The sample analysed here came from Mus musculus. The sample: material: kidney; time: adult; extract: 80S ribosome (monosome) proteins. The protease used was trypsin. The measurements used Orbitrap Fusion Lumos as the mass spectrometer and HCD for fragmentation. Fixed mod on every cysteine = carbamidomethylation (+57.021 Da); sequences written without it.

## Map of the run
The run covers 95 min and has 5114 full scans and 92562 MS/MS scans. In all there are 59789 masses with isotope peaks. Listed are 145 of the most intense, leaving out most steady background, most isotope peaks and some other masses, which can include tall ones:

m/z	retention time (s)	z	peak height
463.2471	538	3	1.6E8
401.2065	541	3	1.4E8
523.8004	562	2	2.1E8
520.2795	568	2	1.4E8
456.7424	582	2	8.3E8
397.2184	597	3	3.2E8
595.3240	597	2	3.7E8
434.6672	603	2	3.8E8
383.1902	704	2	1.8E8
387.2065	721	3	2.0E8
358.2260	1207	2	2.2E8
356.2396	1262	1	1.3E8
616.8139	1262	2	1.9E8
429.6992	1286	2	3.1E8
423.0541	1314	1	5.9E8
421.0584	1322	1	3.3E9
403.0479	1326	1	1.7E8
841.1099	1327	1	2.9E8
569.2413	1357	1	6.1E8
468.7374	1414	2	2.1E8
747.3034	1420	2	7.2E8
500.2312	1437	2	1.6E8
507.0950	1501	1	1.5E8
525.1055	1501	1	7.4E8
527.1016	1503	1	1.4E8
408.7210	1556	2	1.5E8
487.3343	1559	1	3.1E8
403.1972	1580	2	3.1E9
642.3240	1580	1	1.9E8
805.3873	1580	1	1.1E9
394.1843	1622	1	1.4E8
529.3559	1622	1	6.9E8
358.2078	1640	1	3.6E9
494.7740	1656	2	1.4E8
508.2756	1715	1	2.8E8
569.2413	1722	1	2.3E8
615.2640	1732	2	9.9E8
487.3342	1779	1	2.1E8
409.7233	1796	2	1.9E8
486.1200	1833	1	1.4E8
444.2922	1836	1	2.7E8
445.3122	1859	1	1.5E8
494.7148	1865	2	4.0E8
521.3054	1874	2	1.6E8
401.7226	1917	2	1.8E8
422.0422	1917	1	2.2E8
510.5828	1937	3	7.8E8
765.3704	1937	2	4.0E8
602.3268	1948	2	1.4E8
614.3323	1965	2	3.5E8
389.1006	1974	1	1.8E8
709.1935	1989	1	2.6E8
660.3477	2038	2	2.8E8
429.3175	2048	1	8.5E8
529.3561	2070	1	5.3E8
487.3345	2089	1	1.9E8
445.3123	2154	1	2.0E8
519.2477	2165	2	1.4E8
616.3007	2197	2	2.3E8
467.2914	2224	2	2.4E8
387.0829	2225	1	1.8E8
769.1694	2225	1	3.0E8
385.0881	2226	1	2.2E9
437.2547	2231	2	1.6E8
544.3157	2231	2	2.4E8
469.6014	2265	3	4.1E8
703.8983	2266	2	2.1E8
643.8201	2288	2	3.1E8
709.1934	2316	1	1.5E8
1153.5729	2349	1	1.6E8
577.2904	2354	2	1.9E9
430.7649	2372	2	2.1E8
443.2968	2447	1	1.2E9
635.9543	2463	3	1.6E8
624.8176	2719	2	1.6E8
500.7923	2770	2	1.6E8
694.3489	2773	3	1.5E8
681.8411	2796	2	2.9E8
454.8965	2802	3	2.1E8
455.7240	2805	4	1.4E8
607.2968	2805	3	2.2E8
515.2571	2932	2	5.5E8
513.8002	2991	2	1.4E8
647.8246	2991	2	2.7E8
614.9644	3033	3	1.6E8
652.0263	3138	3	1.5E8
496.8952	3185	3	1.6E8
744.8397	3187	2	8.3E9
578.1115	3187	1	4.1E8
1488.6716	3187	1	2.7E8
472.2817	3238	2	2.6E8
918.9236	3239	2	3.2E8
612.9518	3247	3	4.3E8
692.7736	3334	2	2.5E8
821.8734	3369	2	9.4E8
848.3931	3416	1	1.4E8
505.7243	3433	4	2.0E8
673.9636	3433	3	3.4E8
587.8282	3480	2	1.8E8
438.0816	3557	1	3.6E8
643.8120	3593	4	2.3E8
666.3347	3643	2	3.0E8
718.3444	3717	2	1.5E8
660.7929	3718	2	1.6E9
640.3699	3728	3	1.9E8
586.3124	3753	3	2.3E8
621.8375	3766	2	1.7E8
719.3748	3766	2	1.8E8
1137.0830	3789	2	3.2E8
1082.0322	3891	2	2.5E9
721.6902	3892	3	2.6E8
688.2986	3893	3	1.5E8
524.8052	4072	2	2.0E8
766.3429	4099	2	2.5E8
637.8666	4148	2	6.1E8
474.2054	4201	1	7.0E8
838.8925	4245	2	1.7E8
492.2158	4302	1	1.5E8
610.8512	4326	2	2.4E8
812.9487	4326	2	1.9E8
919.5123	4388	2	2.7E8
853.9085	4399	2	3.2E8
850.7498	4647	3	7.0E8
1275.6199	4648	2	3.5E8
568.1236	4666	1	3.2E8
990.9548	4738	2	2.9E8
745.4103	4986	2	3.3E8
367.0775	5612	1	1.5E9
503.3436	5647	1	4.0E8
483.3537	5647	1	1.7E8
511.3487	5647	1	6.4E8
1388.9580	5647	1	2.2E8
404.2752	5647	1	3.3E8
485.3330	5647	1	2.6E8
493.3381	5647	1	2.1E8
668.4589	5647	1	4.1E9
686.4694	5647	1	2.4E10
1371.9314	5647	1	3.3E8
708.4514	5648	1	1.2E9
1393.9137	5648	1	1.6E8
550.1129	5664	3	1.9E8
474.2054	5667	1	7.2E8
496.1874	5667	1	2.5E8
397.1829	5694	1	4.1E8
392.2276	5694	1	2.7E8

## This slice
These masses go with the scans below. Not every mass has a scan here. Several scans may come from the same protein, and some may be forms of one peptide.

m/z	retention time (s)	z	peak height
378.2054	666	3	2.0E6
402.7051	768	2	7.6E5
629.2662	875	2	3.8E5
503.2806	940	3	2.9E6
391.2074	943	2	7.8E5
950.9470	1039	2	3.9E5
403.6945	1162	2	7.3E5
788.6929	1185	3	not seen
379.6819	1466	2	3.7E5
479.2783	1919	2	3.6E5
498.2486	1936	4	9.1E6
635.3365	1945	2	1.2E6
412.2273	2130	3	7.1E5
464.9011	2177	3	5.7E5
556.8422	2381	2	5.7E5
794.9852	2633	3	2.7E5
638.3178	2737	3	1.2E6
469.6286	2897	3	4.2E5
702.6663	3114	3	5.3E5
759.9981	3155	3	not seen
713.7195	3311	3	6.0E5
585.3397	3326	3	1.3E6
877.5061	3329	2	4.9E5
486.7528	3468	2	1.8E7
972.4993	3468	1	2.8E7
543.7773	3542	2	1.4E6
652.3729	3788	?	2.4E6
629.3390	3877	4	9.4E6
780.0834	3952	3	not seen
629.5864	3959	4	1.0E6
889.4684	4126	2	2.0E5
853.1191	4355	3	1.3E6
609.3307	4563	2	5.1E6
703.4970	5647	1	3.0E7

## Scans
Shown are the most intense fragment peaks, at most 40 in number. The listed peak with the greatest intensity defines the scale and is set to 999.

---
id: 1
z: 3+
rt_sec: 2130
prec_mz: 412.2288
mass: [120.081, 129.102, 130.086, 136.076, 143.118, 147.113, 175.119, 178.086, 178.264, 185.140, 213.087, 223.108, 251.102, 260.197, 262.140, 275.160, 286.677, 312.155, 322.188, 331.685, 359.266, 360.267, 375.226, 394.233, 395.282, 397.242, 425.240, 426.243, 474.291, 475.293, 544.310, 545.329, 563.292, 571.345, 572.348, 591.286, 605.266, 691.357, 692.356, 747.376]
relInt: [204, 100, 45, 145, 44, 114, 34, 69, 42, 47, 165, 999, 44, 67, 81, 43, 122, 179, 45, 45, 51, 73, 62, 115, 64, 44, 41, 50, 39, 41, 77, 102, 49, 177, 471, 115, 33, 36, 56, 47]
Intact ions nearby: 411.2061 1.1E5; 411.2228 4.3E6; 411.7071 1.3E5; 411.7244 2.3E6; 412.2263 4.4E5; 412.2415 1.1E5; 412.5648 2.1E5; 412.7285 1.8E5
Peak annotations: 120.08 is F immonium, 129.10 is y1-H2O, 130.09 is y1-NH3, 147.11 is y1, 262.14 is y2, 375.23 is y3, 544.31 is y10++, 545.33 is y5, 563.29 is a5, 591.29 is b5, 747.38 is b7
Call: FTRGEVGLLDK (99%)
Source protein: Peroxisomal sarcosine oxidase (Pipox, Q9D826)

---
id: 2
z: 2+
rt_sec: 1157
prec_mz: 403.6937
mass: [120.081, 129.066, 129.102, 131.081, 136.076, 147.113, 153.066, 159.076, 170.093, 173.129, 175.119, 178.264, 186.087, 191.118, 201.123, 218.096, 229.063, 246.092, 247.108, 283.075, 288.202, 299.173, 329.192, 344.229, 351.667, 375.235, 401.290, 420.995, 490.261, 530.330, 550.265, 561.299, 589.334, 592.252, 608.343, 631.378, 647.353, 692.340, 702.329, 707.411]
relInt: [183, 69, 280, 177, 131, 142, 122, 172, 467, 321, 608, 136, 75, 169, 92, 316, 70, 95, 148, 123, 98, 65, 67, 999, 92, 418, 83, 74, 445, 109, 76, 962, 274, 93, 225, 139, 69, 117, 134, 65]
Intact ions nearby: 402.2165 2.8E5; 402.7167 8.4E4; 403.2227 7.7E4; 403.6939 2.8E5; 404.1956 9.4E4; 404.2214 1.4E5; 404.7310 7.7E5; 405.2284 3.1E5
Peak annotations: 175.12 is y1, 218.10 is a2, 229.06 is b2-NH3, 246.09 is b2, 288.20 is y2, 375.24 is y3, 490.26 is y4, 561.30 is y5, 692.34 is y6
Call: NMADSIR (99%)
Source protein: Cytochrome P450 4A10 (Cyp4a10, O88833)

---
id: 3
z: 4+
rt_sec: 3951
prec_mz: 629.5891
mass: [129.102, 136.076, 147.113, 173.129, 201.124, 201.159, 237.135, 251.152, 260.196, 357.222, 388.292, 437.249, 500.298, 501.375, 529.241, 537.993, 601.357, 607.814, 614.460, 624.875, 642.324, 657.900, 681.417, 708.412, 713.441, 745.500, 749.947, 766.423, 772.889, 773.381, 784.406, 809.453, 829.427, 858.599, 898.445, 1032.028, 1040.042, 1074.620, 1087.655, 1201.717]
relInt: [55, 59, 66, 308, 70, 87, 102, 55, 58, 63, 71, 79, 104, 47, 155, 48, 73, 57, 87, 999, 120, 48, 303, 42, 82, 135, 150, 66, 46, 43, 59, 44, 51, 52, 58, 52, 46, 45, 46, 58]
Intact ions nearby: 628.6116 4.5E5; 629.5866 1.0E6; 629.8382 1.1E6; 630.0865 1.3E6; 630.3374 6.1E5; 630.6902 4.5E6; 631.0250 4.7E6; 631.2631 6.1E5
Peak annotations: 129.10 is y1-H2O, 136.08 is Y immonium, 147.11 is y1, 173.13 is a2, 201.12 is b2, 260.20 is y2, 388.29 is y3, 437.25 is b4, 501.38 is y4, 601.36 is y10++, 614.46 is y5, 657.90 is y11++, 708.41 is y12++, 745.50 is y6, 784.41 is b7, 809.45 is y14++, 858.60 is y7, 898.45 is b8, 1040.04 is y18++, 1087.66 is y9, 1201.72 is y10
Call: SIVHPSYNSN[Deamidated]TLNNDIMLIKLK (50%); else SIVHPSYNSNTLNNDIMLIKLK as its M+1 isotope (35%); else anything else (15%)
Source protein: Serine protease 1 (PRSS1, P00760, Bos taurus), a common contaminant

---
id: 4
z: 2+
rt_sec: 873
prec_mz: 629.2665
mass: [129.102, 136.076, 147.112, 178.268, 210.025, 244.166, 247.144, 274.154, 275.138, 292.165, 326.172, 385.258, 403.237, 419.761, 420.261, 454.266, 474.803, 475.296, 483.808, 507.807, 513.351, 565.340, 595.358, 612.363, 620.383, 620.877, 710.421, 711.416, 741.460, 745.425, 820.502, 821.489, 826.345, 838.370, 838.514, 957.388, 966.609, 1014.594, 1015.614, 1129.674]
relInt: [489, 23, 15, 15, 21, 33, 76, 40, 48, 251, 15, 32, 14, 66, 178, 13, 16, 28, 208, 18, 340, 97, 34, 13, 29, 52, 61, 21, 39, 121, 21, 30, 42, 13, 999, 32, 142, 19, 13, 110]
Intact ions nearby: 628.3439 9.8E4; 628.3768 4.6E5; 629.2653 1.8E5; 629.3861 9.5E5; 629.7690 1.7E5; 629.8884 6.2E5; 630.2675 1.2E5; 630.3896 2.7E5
Peak annotations: 129.10 is y1-H2O, 147.11 is y1, 826.35 is y7, 957.39 is y8
Call: GDKMSQDSMMK (90%)
Source protein: Disabled homolog 2 (Dab2, P98078)

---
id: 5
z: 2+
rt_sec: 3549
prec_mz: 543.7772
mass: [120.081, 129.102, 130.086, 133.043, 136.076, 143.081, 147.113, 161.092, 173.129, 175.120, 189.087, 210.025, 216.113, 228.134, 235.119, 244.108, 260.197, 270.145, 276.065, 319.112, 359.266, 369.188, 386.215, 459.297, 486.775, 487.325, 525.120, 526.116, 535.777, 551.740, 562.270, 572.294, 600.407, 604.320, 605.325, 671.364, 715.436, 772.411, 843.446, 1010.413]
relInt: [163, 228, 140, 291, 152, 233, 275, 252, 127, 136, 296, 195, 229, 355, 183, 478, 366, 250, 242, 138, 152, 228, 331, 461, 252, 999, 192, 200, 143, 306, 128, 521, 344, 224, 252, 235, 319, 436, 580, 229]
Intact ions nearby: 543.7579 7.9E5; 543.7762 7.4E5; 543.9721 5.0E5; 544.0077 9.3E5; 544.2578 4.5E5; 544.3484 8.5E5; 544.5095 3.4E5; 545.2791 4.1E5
Peak annotations: 175.12 is y1, 216.11 is a2, 244.11 is b2, 369.19 is y3-NH3, 386.22 is y3, 572.29 is y4, 671.36 is y5, 772.41 is y6, 843.45 is y7
Call: GWATVWPNR (99%)
Source protein: Large ribosomal subunit protein uL18m (Mrpl18, Q9CQL5)

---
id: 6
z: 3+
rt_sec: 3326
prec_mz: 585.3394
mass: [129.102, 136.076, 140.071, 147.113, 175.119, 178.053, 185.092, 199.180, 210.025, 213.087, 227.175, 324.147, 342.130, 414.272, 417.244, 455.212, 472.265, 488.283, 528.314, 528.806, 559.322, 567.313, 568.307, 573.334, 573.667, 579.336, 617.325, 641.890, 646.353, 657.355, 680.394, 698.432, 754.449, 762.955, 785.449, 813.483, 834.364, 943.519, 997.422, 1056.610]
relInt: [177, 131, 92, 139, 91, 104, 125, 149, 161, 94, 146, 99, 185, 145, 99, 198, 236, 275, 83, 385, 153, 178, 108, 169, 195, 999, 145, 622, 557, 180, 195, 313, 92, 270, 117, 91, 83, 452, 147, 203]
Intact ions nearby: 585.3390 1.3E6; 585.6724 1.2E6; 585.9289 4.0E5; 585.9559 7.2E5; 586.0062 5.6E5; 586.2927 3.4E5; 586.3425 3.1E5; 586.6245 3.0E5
Peak annotations: 129.10 is y1-H2O, 147.11 is y1, 199.18 is LL-CO internal, 213.09 is b2-NH3, 227.18 is LL internal, 342.13 is b3-NH3, 414.27 is y4, 455.21 is b4-NH3, 472.27 is y9++, 528.31 is y5, 528.81 is y10++, 567.31 is b5-H2O, 579.34 is p-H2O+++, 641.89 is y12++, 657.36 is y6, 680.39 is b6-H2O, 698.43 is y13++, 754.45 is y14-NH3++, 762.96 is y14++, 785.45 is y7, 813.48 is y15++, 943.52 is y9, 1056.61 is y10
Call: QTELLLLGTKENPGLK (99%)
Source protein: Peroxisomal sarcosine oxidase (Pipox, Q9D826)

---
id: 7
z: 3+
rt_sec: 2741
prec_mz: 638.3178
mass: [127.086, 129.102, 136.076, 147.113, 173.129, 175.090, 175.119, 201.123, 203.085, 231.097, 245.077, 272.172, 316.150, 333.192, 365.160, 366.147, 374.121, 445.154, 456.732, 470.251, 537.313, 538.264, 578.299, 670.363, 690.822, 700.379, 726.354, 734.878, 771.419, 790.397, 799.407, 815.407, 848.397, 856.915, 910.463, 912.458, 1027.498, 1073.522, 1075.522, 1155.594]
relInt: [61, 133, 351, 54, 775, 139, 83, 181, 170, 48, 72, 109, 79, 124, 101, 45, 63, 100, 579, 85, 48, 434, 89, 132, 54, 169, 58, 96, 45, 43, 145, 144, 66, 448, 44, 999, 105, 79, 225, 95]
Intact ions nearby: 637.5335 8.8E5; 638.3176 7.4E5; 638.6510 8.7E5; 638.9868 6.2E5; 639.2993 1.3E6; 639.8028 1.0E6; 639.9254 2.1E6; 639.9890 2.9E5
Peak annotations: 129.10 is y1-H2O, 147.11 is y1, 173.13 is a2, 201.12 is b2, 316.15 is b3, 333.19 is y2, 374.12 is DEE internal, 445.15 is DEEA internal, 470.25 is y3, 578.30 is y9++, 670.36 is y5, 734.88 is y12++, 790.40 is y13-H2O++, 799.41 is y13++, 848.40 is y14-NH3++, 856.92 is y14++, 1027.50 is y8, 1155.59 is y9
Call: SLDEEAIKENNSIHWK (99%)
Source protein: Murinoglobulin-1 (Mug1, P28665)

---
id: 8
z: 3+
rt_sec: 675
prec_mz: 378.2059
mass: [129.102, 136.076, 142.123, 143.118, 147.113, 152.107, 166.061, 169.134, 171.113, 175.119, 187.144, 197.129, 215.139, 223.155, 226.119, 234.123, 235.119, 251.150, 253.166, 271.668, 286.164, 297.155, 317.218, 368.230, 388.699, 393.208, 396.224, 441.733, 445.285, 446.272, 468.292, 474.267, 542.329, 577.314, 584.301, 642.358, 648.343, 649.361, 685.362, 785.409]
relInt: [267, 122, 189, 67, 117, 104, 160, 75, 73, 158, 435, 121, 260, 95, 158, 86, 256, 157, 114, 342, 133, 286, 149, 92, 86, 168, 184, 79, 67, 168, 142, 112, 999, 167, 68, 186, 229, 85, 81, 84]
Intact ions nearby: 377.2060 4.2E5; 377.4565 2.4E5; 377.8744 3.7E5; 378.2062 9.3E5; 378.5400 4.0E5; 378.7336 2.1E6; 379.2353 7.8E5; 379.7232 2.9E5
Peak annotations: 175.12 is y1, 223.16 is a2, 251.15 is b2, 393.21 is y7++, 441.73 is y8++, 446.27 is y4, 577.31 is y5, 648.34 is y6, 785.41 is y7
Call: LHPHAMASIR (99%)
Source protein: All-trans-retinol 13,14-reductase (Retsat, Q64FW2)

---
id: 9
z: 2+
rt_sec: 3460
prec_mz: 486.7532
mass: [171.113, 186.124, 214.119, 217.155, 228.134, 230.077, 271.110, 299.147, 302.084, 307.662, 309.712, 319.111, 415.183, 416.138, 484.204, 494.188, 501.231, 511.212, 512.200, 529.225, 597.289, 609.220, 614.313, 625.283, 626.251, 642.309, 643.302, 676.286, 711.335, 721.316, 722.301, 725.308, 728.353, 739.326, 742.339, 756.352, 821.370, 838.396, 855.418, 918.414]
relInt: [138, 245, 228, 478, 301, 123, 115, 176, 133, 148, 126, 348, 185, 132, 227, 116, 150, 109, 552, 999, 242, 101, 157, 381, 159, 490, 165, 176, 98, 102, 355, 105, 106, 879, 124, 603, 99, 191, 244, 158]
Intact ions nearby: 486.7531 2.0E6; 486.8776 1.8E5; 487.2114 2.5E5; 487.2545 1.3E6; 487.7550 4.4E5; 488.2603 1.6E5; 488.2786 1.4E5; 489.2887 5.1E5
Peak annotations: 171.11 is b2, 186.12 is NV-CO internal, 214.12 is NV internal, 217.16 is y2, 228.13 is NI internal, 230.08 is DN internal, 415.18 is b4, 416.14 is GEDN internal, 501.23 is a5, 511.21 is b5-H2O, 512.20 is b5-NH3, 529.23 is b5, 614.31 is a6, 625.28 is b6-NH3, 642.31 is b6, 728.35 is a7, 739.33 is b7-NH3, 756.35 is b7, 838.40 is b8-NH3, 855.42 is b8
Call: LGEDNINVV (99%)
Source protein: Serine protease 1 (PRSS1, P00760, Bos taurus), a common contaminant

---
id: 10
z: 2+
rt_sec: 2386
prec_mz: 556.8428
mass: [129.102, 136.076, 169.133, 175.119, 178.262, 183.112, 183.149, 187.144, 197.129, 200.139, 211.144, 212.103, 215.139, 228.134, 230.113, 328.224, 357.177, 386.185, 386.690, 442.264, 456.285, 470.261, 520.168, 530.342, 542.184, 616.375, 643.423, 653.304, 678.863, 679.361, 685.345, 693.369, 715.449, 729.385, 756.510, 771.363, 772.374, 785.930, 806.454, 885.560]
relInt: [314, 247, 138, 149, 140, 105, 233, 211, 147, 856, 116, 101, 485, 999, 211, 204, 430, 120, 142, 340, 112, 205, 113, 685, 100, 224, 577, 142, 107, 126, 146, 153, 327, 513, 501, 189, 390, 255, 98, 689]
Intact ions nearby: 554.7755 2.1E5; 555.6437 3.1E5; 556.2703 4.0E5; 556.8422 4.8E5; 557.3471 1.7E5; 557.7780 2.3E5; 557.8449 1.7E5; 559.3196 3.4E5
Peak annotations: 129.10 is y1-H2O, 200.14 is a2, 228.13 is b2, 357.18 is b3, 442.26 is a4, 470.26 is b4, 530.34 is y5, 643.42 is y6, 756.51 is y7, 885.56 is y8
Call: NLELLGVARK (90%)
Source protein: Large ribosomal subunit protein uL18m (Mrpl18, Q9CQL5)

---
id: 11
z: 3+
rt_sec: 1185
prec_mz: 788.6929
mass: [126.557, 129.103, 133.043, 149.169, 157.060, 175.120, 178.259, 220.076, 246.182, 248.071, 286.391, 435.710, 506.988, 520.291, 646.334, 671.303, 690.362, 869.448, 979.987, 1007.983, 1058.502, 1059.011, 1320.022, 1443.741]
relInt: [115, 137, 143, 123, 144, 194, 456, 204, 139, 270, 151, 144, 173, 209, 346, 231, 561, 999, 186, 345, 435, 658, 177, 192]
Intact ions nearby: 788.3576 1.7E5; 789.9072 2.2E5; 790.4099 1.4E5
Peak annotations: 133.04 is a1, 175.12 is y1, 220.08 is a2, 248.07 is b2, 869.45 is y7, 1007.98 is y17++, 1058.50 is y18++, 1059.01 is y18++ iso1
Call: CSTGENNLETEKMPPNKEER as its M+1 isotope (60%); else anything else (40%)
Source protein: Beta-1,3-galactosyl-O-glycosyl-glycoprotein beta-1,6-N-acetylglucosaminyltransferase (Gcnt1, Q09324), if the peptide is right

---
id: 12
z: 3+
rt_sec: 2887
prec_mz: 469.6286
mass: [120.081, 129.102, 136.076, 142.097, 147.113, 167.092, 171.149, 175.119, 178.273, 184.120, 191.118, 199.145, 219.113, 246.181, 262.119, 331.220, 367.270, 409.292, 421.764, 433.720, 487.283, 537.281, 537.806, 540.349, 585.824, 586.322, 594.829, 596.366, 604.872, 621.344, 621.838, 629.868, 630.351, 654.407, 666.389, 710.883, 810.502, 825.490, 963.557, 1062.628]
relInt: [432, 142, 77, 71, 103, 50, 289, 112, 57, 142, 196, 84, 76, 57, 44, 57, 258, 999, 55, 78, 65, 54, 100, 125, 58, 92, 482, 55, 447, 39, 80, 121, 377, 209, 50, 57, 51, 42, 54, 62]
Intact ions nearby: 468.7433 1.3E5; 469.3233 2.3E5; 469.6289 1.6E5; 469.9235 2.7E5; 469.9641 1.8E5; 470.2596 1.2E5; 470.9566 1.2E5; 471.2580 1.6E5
Peak annotations: 129.10 is y1-H2O, 147.11 is y1, 171.15 is a2, 199.15 is b2, 246.18 is y2, 540.35 is y10++, 596.37 is y11-NH3++, 604.87 is y11++, 654.41 is y12++, 810.50 is y8
Call: VVEIRPGLPVTVK (99%)
Source protein: Peroxisomal sarcosine oxidase (Pipox, Q9D826)

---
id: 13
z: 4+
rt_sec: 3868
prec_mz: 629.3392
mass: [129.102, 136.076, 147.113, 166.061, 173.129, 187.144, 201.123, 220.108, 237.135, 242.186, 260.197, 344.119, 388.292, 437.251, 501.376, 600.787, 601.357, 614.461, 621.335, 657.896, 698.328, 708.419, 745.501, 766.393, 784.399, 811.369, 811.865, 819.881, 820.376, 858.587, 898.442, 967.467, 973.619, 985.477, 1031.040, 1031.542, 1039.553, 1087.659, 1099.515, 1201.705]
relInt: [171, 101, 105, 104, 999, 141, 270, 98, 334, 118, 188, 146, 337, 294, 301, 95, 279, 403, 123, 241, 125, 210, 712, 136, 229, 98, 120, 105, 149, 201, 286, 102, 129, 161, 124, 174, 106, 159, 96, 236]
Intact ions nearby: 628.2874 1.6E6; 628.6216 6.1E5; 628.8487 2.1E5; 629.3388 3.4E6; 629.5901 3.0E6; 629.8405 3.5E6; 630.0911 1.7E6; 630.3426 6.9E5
Peak annotations: 129.10 is y1-H2O, 136.08 is Y immonium, 147.11 is y1, 173.13 is a2, 201.12 is b2, 237.14 is VH internal, 242.19 is y2-H2O, 260.20 is y2, 344.12 is NND internal, 388.29 is y3, 437.25 is b4, 501.38 is y4, 600.79 is b11++, 601.36 is y10++, 614.46 is y5, 621.34 is b6, 657.90 is y11++, 708.42 is y12++, 745.50 is y6, 766.39 is b7-H2O, 784.40 is b7, 819.88 is b15-H2O++, 820.38 is b15-NH3++, 858.59 is y7, 898.44 is b8, 967.47 is b9-H2O, 973.62 is y8, 985.48 is b9, 1031.04 is y18-NH3++, 1031.54 is y18-NH3++ iso1, 1039.55 is y18++, 1087.66 is y9, 1099.52 is b10, 1201.71 is y10
Call: SIVHPSYNSNTLNNDIMLIKLK (99%)
Source protein: Serine protease 1 (PRSS1, P00760, Bos taurus), a common contaminant

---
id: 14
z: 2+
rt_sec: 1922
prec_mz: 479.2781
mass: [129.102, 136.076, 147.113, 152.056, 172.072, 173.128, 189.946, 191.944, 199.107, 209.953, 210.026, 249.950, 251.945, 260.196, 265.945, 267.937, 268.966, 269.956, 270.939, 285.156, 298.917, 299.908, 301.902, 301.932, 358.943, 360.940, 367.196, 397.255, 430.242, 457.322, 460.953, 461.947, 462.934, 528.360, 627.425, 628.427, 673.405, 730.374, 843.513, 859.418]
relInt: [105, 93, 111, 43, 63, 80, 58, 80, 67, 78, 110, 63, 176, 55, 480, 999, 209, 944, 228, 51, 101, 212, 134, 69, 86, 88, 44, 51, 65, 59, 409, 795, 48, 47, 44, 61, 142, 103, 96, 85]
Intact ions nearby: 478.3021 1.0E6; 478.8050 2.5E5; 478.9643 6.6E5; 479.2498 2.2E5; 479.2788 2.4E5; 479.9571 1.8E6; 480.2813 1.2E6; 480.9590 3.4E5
Peak annotations: 129.10 is y1-H2O, 136.08 is Y immonium, 147.11 is y1, 172.07 is b2, 260.20 is y2, 285.16 is b3, 397.26 is y3, 673.41 is y5, 843.51 is y7
Call: NGIYLHLK (90%)
Source protein: Cytochrome P450 4A10 (Cyp4a10, O88833)

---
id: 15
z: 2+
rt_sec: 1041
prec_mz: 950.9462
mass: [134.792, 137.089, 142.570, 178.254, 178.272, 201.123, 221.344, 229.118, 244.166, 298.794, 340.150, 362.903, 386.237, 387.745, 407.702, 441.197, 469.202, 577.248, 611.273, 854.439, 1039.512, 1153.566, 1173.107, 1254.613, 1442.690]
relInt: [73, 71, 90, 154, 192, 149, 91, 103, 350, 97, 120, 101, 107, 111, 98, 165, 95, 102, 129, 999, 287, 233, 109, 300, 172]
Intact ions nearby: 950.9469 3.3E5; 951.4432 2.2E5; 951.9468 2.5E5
Peak annotations: 201.12 is a2, 229.12 is b2, 244.17 is y2, 340.15 is b3-H2O, 386.24 is y4, 441.20 is b4-H2O, 469.20 is QPDQ internal, 854.44 is y8, 1039.51 is y10, 1153.57 is y11, 1254.61 is y12, 1442.69 is y14
Call: EVETSTTNGQPDQQAAPK (90%)
Source protein: Disabled homolog 2 (Dab2, P98078)

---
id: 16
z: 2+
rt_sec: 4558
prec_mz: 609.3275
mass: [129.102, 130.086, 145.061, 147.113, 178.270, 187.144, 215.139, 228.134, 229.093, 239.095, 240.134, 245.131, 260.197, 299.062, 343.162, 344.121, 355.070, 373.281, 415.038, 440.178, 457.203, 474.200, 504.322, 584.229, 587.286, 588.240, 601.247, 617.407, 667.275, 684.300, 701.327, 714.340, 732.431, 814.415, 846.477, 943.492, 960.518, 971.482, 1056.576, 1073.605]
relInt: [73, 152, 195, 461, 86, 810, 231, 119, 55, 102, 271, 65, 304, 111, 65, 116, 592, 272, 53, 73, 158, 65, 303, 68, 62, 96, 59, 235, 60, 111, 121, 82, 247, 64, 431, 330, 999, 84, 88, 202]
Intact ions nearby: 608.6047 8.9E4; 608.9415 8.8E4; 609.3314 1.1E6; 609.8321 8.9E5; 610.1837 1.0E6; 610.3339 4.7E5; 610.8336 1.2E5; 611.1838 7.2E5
Peak annotations: 129.10 is y1-H2O, 130.09 is y1-NH3, 145.06 is b1, 147.11 is y1, 228.13 is LN internal, 229.09 is NN internal, 240.13 is b2-H2O, 245.13 is IM internal, 260.20 is y2, 343.16 is NDI internal, 344.12 is NND internal, 373.28 is y3, 457.20 is LNND internal, 474.20 is NDIM internal, 504.32 is y4, 584.23 is b5-NH3, 617.41 is y5, 714.34 is b6, 732.43 is y6, 846.48 is y7, 943.49 is y8-NH3, 960.52 is y8, 1056.58 is y9-NH3, 1073.61 is y9
Call: [Carbamyl]-TLNNDIMLIK (75%); else [Carbamyl]-TLNNDIMLLK (15%)
Source protein: Serine protease 1 (PRSS1, P00760, Bos taurus) (or a close relative), a common contaminant

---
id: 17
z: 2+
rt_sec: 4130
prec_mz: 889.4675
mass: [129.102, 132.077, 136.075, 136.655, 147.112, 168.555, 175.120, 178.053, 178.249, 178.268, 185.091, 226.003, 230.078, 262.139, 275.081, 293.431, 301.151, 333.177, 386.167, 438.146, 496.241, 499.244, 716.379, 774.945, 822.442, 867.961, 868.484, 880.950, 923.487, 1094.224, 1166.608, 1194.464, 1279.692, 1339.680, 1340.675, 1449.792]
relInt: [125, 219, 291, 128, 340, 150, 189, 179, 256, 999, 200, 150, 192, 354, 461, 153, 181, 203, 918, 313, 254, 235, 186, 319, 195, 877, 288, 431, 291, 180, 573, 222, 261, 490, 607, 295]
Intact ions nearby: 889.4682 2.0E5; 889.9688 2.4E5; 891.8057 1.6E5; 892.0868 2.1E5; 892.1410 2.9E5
Peak annotations: 129.10 is y1-H2O, 136.08 is Y immonium, 147.11 is y1, 230.08 is b2, 262.14 is y2, 301.15 is a3, 333.18 is y3, 386.17 is b4, 496.24 is y4, 499.24 is b5, 774.95 is y15++, 822.44 is y8, 880.95 is p-NH3++, 923.49 is y9, 1166.61 is y11, 1279.69 is y12, 1449.79 is y14
Call: [Carbamyl]-GEVGLLDKTGGVLYADK (80%); else anything else (20%)
Source protein: Peroxisomal sarcosine oxidase (Pipox, Q9D826), if the peptide is right

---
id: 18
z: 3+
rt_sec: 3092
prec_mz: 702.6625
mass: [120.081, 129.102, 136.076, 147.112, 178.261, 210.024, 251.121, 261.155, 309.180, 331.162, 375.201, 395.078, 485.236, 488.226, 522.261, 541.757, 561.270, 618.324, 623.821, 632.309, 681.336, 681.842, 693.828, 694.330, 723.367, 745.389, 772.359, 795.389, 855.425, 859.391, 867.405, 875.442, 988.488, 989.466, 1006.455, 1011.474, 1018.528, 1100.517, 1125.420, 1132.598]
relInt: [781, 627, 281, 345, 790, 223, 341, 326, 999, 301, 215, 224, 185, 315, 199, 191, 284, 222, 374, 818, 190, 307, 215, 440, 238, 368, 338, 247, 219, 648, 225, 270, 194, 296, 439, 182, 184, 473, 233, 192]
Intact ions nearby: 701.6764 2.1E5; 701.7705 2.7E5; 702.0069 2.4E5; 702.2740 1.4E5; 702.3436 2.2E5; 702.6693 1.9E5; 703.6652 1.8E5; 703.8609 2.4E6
Peak annotations: 120.08 is F immonium, 129.10 is y1-H2O, 136.08 is Y immonium, 147.11 is y1, 261.16 is y2, 375.20 is y3, 522.26 is y4, 541.76 is b12-H2O++, 772.36 is y6, 855.43 is b9, 859.39 is y7, 1006.46 is y8, 1011.47 is b11-H2O, 1100.52 is b12
Call: KGETPPSGTSSAFSSYFNNK (90%)
Source protein: Disabled homolog 2 (Dab2, P98078)

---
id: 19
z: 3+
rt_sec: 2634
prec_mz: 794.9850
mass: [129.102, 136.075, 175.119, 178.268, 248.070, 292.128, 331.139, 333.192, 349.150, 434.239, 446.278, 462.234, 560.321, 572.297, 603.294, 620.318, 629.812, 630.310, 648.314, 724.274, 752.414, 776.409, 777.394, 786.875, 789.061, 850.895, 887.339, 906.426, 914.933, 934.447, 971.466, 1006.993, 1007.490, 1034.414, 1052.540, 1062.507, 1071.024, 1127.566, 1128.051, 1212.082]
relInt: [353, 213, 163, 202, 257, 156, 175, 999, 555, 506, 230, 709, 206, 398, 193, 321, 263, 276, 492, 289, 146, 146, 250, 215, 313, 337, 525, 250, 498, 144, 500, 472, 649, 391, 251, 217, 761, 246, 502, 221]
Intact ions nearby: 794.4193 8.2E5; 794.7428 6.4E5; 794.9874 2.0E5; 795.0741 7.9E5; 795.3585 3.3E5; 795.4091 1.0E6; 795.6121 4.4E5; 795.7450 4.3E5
Peak annotations: 136.08 is Y immonium, 175.12 is y1, 724.27 is y5, 887.34 is y6, 1034.41 is y7
Call: VNHKEEDSCSYFYCMEER (60%); else anything else (40%)
Source protein: Murinoglobulin-1 (Mug1, P28665), if the peptide is right

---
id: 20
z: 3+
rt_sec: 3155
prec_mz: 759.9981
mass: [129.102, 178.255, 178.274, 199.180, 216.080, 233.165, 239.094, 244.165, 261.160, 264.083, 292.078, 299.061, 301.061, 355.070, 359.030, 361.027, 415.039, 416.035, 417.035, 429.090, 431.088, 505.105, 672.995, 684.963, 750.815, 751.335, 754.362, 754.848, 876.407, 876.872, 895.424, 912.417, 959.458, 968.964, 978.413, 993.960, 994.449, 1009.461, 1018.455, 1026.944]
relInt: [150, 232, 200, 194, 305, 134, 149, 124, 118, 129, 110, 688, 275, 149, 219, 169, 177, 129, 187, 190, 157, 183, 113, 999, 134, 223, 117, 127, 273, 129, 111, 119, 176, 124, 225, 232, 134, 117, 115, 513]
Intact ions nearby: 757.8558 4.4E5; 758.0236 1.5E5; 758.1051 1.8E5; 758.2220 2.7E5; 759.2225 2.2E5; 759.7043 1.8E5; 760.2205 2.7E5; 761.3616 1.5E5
Peak annotations: 129.10 is y1-H2O, 244.17 is y2, 264.08 is a2, 292.08 is b2, 754.36 is y12++, 912.42 is y15++, 993.96 is y16++
Call: CMYTNTPDEHFILDCHPK (60%); else anything else (40%)
Source protein: Peroxisomal sarcosine oxidase (Pipox, Q9D826), if the peptide is right

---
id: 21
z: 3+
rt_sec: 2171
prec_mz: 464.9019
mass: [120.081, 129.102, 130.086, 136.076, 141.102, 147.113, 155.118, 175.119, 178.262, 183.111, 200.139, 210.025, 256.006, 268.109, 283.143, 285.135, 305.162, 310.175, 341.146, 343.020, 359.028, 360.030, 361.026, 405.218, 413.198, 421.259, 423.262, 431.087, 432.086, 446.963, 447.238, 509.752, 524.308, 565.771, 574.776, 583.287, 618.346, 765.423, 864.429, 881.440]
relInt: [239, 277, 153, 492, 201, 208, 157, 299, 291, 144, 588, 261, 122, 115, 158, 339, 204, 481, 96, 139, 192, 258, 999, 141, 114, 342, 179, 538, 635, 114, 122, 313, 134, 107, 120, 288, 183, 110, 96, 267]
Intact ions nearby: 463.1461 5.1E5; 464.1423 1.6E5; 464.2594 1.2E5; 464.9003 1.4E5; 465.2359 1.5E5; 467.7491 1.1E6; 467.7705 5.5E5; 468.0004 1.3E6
Peak annotations: 120.08 is F immonium, 129.10 is y1-H2O, 130.09 is y1-NH3, 136.08 is Y immonium, 147.11 is y1, 200.14 is a2, 310.18 is y2, 423.26 is y3, 509.75 is y8++, 524.31 is y4, 574.78 is y9-NH3++, 583.29 is y9++, 881.44 is y7
Call: NIFHQNDTIYK (99%)
Source protein: Cytochrome P450 4A10 (Cyp4a10, O88833)

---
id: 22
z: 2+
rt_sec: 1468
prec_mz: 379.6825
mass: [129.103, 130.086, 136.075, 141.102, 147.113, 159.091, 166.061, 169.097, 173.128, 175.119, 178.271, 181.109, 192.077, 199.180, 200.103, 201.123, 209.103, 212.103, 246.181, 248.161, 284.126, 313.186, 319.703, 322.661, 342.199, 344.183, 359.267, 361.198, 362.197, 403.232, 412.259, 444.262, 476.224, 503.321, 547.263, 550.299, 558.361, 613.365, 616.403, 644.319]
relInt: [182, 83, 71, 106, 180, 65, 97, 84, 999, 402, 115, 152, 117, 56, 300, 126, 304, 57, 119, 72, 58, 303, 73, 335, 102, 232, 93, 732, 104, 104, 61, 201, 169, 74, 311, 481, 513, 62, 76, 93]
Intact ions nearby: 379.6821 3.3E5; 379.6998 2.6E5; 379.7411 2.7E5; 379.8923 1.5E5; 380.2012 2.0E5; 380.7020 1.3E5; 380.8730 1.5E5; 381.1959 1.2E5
Peak annotations: 159.09 is W immonium, 175.12 is y1, 212.10 is b3, 284.13 is PAD internal, 322.66 is y5++, 361.20 is y2, 476.22 is y3, 547.26 is y4, 644.32 is y5
Call: GGPADWR (99%)
Source protein: Mpv17-like protein (Mpv17l, Q99MS3)

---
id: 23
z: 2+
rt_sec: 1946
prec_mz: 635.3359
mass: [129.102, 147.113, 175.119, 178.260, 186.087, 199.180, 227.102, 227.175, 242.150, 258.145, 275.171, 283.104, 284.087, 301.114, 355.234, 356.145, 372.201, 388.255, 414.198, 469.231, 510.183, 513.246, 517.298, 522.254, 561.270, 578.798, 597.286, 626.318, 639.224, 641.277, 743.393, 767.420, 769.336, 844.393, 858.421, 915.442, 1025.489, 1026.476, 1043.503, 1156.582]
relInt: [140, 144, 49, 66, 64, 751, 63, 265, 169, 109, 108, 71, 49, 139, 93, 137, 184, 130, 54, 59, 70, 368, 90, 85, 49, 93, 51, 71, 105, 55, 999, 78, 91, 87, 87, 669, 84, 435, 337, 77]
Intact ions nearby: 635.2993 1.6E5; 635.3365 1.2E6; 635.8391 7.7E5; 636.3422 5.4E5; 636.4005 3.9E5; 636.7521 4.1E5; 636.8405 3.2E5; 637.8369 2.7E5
Peak annotations: 129.10 is y1-H2O, 147.11 is y1, 186.09 is QG internal, 199.18 is a2, 227.10 is PE internal, 227.18 is b2, 242.15 is LQ internal, 258.15 is y2-NH3, 275.17 is y2, 301.11 is QGD internal, 355.23 is b3, 356.15 is PEE internal, 372.20 is y6++, 388.26 is y3, 414.20 is LQGD internal, 469.23 is PEEI internal, 513.25 is y9-H2O++, 517.30 is y4, 522.25 is y9++, 578.80 is y10++, 597.29 is PEEIQ internal, 743.39 is y6, 858.42 is y7, 915.44 is y8, 1025.49 is y9-H2O, 1026.48 is y9-NH3, 1043.50 is y9, 1156.58 is y10
Call: ILQGDPEEIQK (99%)
Source protein: Beta-1,3-galactosyl-O-glycosyl-glycoprotein beta-1,6-N-acetylglucosaminyltransferase (Gcnt1, Q09324)

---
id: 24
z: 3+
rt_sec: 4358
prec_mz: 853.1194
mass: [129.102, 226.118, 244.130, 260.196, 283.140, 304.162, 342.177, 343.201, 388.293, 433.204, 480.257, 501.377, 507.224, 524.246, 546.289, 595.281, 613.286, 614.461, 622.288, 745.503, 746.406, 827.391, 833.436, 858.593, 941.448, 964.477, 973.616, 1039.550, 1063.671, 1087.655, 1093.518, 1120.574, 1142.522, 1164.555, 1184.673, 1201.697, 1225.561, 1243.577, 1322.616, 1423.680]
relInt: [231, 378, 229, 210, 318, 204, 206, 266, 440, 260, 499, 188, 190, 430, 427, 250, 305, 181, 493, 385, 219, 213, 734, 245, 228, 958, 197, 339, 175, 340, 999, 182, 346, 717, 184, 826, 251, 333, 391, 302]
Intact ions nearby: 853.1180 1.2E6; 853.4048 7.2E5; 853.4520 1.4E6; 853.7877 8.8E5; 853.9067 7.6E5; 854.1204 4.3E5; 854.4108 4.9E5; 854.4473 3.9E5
Compared with scan 13, this peptide measures about 43.01 Da heavier. Shared peaks include scan 13's y4, y5, y6, y7, y8, y9, y10 and y18++. Moved by the same mass, divided by the ion's charge: scan 13's b2 to 244.13, b4 to 480.26, b8 to 941.45, b10 to 1142.52, b11++ to 622.29.
Peak annotations: 129.10 is y1-H2O, 226.12 is b2-H2O, 244.13 is b2, 260.20 is y2, 342.18 is LNN internal, 343.20 is b3, 388.29 is y3, 480.26 is b4, 501.38 is y4, 613.29 is b11-H2O++, 614.46 is y5, 622.29 is b11++, 745.50 is y6, 858.59 is y7, 941.45 is b8, 973.62 is y8, 1039.55 is y18++, 1087.66 is y9, 1142.52 is b10, 1184.67 is y10-NH3, 1201.70 is y10, 1225.56 is b11-H2O, 1243.58 is b11
Call: [Carbamyl]-SIVHPSYNSNTLNNDIMLIKLK (85%); else anything else (15%)
Source protein: Serine protease 1 (PRSS1, P00760, Bos taurus), a common contaminant

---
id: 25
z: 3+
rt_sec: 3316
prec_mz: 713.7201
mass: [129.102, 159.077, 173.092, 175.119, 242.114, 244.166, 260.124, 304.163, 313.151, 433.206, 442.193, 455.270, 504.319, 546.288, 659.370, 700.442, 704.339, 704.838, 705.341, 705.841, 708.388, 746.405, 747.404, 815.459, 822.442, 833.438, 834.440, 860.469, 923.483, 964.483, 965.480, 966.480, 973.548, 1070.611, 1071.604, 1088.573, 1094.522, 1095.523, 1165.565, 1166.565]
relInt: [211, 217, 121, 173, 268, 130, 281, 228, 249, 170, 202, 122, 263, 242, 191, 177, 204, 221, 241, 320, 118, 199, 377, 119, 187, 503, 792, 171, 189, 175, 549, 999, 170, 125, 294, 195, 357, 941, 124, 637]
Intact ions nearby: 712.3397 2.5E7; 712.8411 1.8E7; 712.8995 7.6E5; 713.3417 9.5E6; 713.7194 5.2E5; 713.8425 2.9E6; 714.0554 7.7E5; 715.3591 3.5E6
Peak annotations: 129.10 is y1-H2O, 659.37 is b12++, 708.39 is y6, 747.40 is y7-H2O, 822.44 is y8, 860.47 is b8, 923.48 is y9, 973.55 is b9, 1088.57 is b10
Call: FTRGEVGLLDKTGGVLYADK (90%)
Source protein: Peroxisomal sarcosine oxidase (Pipox, Q9D826)
Further peaks fit a co-eluting peptide: TGTAEMSSILEER, charge 2, m/z 712.34; its peaks: 159.08 is b2, 175.12 is y1, 260.12 is b3, 304.16 is y2, 433.21 is y3, 546.29 is y4, 746.41 is y6, 833.44 is y7, 964.48 is y8

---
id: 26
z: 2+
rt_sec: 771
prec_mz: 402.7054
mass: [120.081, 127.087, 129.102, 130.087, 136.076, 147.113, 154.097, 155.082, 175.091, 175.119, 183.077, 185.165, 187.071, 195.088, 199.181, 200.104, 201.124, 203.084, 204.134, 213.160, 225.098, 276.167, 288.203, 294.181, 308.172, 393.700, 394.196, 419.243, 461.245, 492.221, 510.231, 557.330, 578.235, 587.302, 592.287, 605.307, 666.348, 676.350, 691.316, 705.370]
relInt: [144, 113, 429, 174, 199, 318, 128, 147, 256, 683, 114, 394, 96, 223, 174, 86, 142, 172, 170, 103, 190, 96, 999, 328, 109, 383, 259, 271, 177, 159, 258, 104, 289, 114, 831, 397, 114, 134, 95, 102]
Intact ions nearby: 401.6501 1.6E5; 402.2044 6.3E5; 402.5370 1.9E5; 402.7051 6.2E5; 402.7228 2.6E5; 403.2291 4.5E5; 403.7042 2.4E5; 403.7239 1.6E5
Peak annotations: 175.12 is y1, 183.08 is b2-NH3, 200.10 is b2, 288.20 is y2, 393.70 is p-H2O++, 394.20 is p-NH3++, 419.24 is y3, 587.30 is y5-H2O, 605.31 is y5, 676.35 is y6
Call: QAGEMIR (99%)
Source protein: Inositol monophosphatase 1 (Impa1, O55023)

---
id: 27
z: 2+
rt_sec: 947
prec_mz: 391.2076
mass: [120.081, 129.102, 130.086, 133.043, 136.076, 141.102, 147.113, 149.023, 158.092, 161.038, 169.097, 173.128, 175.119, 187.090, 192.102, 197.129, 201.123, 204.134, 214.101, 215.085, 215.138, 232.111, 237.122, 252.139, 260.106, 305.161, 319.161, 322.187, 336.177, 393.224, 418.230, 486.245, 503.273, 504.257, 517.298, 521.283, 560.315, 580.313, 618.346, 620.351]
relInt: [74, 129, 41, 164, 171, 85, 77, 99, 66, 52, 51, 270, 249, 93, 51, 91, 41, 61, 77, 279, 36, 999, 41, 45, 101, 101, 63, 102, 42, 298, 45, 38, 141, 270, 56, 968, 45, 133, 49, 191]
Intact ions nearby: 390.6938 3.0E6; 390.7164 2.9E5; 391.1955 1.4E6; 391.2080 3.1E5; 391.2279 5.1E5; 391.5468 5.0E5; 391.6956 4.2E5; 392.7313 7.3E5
Peak annotations: 129.10 is y1-H2O, 130.09 is y1-NH3, 136.08 is Y immonium, 147.11 is y1, 204.13 is y2, 237.12 is a2, 319.16 is y3, 418.23 is y4, 517.30 is y5, 618.35 is y6
Call: YTVVDGK (90%)
Source protein: Beta-1,3-galactosyl-O-glycosyl-glycoprotein beta-1,6-N-acetylglucosaminyltransferase (Gcnt1, Q09324)

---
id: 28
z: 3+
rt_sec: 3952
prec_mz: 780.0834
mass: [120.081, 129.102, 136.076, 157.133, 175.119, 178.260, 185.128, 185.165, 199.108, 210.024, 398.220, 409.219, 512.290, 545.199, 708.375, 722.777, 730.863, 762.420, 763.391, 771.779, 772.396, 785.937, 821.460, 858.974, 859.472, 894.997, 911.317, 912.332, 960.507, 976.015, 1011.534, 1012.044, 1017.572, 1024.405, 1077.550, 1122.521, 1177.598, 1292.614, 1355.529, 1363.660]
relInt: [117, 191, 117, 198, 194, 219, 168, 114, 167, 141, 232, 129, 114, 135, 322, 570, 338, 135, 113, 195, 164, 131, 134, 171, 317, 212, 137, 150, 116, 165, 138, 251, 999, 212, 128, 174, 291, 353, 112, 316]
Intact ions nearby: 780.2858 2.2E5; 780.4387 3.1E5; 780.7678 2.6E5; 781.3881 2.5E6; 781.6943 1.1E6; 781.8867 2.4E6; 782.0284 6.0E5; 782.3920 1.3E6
Peak annotations: 120.08 is F immonium, 129.10 is y1-H2O, 136.08 is Y immonium, 157.13 is a2, 185.13 is b2, 858.97 is y15++, 859.47 is y15++ iso1, 976.02 is y17++, 1011.53 is y18++, 1012.04 is y18++ iso1
Call: ALMAYAFALAGNQNKRDEILK as its M+1 isotope (40%); else ALMAYAFALAGNQDKRNEILK as its M+1 isotope (10%); else ALMAYAFALAGN[Deamidated]QNKRDEILK (5%); else ALMAYAFALAGNQN[Deamidated]KRDEILK (5%); else anything else (40%)
Source protein: Murinoglobulin-1 (Mug1, P28665), if the peptide is right

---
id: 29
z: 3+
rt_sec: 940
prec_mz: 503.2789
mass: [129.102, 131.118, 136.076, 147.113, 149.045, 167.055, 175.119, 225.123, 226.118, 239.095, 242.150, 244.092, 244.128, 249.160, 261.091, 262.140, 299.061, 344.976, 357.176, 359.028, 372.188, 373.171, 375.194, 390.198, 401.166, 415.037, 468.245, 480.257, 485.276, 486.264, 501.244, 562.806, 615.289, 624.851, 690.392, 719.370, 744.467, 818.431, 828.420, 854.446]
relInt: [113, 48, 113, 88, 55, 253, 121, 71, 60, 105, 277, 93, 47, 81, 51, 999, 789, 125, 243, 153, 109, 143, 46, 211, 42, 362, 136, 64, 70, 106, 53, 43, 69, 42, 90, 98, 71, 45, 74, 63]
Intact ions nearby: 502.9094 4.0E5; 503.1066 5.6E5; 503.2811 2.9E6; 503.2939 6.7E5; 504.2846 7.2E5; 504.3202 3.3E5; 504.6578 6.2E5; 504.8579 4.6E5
Peak annotations: 175.12 is y1, 375.19 is y3, 480.26 is b4, 485.28 is y4-H2O, 486.26 is y4-NH3, 690.39 is b6, 719.37 is y6, 818.43 is y7
Call: RPPEPLVTDKEAR (90%)
Source protein: All-trans-retinol 13,14-reductase (Retsat, Q64FW2)

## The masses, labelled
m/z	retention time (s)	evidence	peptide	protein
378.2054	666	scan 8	LHPHAMASIR	Retsat
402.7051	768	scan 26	QAGEMIR	Impa1
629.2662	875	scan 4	GDKMSQDSMMK	Dab2
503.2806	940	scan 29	RPPEPLVTDKEAR	Retsat
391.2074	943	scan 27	YTVVDGK	Gcnt1
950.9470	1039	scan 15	EVETSTTNGQPDQQAAPK	Dab2
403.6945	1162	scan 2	NMADSIR	Cyp4a10
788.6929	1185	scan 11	CSTGENNLETEKMPPNKEER as its M+1 isotope (uncertain)	Gcnt1, if the peptide is right
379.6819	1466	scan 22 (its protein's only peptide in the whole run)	GGPADWR	Mpv17l (rests on one peptide)
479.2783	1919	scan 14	NGIYLHLK	Cyp4a10
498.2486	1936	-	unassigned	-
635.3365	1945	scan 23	ILQGDPEEIQK	Gcnt1
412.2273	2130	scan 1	FTRGEVGLLDK	Pipox
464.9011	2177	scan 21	NIFHQNDTIYK	Cyp4a10
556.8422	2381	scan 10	NLELLGVARK	Mrpl18
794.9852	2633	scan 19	VNHKEEDSCSYFYCMEER (uncertain)	Mug1, if the peptide is right
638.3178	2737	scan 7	SLDEEAIKENNSIHWK	Mug1
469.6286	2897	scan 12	VVEIRPGLPVTVK	Pipox
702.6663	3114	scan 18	KGETPPSGTSSAFSSYFNNK	Dab2
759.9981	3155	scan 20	CMYTNTPDEHFILDCHPK (uncertain)	Pipox, if the peptide is right
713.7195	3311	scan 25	FTRGEVGLLDKTGGVLYADK	Pipox
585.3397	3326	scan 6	QTELLLLGTKENPGLK	Pipox
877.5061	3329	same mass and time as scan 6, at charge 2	QTELLLLGTKENPGLK	Pipox
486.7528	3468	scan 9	LGEDNINVV	PRSS1 of Bos taurus, a contaminant
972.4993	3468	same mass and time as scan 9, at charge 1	LGEDNINVV	PRSS1 of Bos taurus, a contaminant
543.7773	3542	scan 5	GWATVWPNR	Mrpl18
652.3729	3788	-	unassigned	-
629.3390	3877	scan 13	SIVHPSYNSNTLNNDIMLIKLK	PRSS1 of Bos taurus, a contaminant
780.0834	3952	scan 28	ALMAYAFALAGNQNKRDEILK as its M+1 isotope (only a guess)	Mug1, if the peptide is right
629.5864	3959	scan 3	SIVHPSYNSN[Deamidated]TLNNDIMLIKLK (uncertain)	PRSS1 of Bos taurus, a contaminant
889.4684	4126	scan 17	[Carbamyl]-GEVGLLDKTGGVLYADK (uncertain)	Pipox, if the peptide is right
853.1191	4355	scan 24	[Carbamyl]-SIVHPSYNSNTLNNDIMLIKLK	PRSS1 of Bos taurus, a contaminant
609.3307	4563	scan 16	[Carbamyl]-TLNNDIMLIK (I or L uncertain)	PRSS1 of Bos taurus (or a close relative), a contaminant
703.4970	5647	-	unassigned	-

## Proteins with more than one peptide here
- Scans 1, 6, 12 and 25: 4 peptides of Peroxisomal sarcosine oxidase (Pipox, Q9D826). These scans cover residues 89-104, 134-153 and 175-187 of its 390 residues. Scans 17 and 20 may belong here too.
- Scans 2, 14 and 21: 3 peptides of Cytochrome P450 4A10 (Cyp4a10, O88833). These scans cover residues 160-166, 233-243 and 499-506 of its 509 residues.
- Scans 3, 9, 13, 16 and 24: 3 peptides of Serine protease 1 (PRSS1, P00760, Bos taurus), a common contaminant. These scans cover residues 73-81 and 93-114 of its 246 residues. 1 of the peptides could also come from a close relative.
- Scans 4, 15 and 18: 3 peptides of Disabled homolog 2 (Dab2, P98078). These scans cover residues 4-21, 65-75 and 668-687 of its 766 residues.
- Scans 5 and 10: 2 peptides of Large ribosomal subunit protein uL18m (Mrpl18, Q9CQL5). These scans cover residues 55-64 and 67-75 of its 180 residues.
- Scans 8 and 29: 2 peptides of All-trans-retinol 13,14-reductase (Retsat, Q64FW2). These scans cover residues 38-50 and 543-552 of its 609 residues.
- Scans 23 and 27: 2 peptides of Beta-1,3-galactosyl-O-glycosyl-glycoprotein beta-1,6-N-acetylglucosaminyltransferase (Gcnt1, Q09324). These scans cover residues 62-72 and 259-265 of its 428 residues. Scan 11 may belong here too.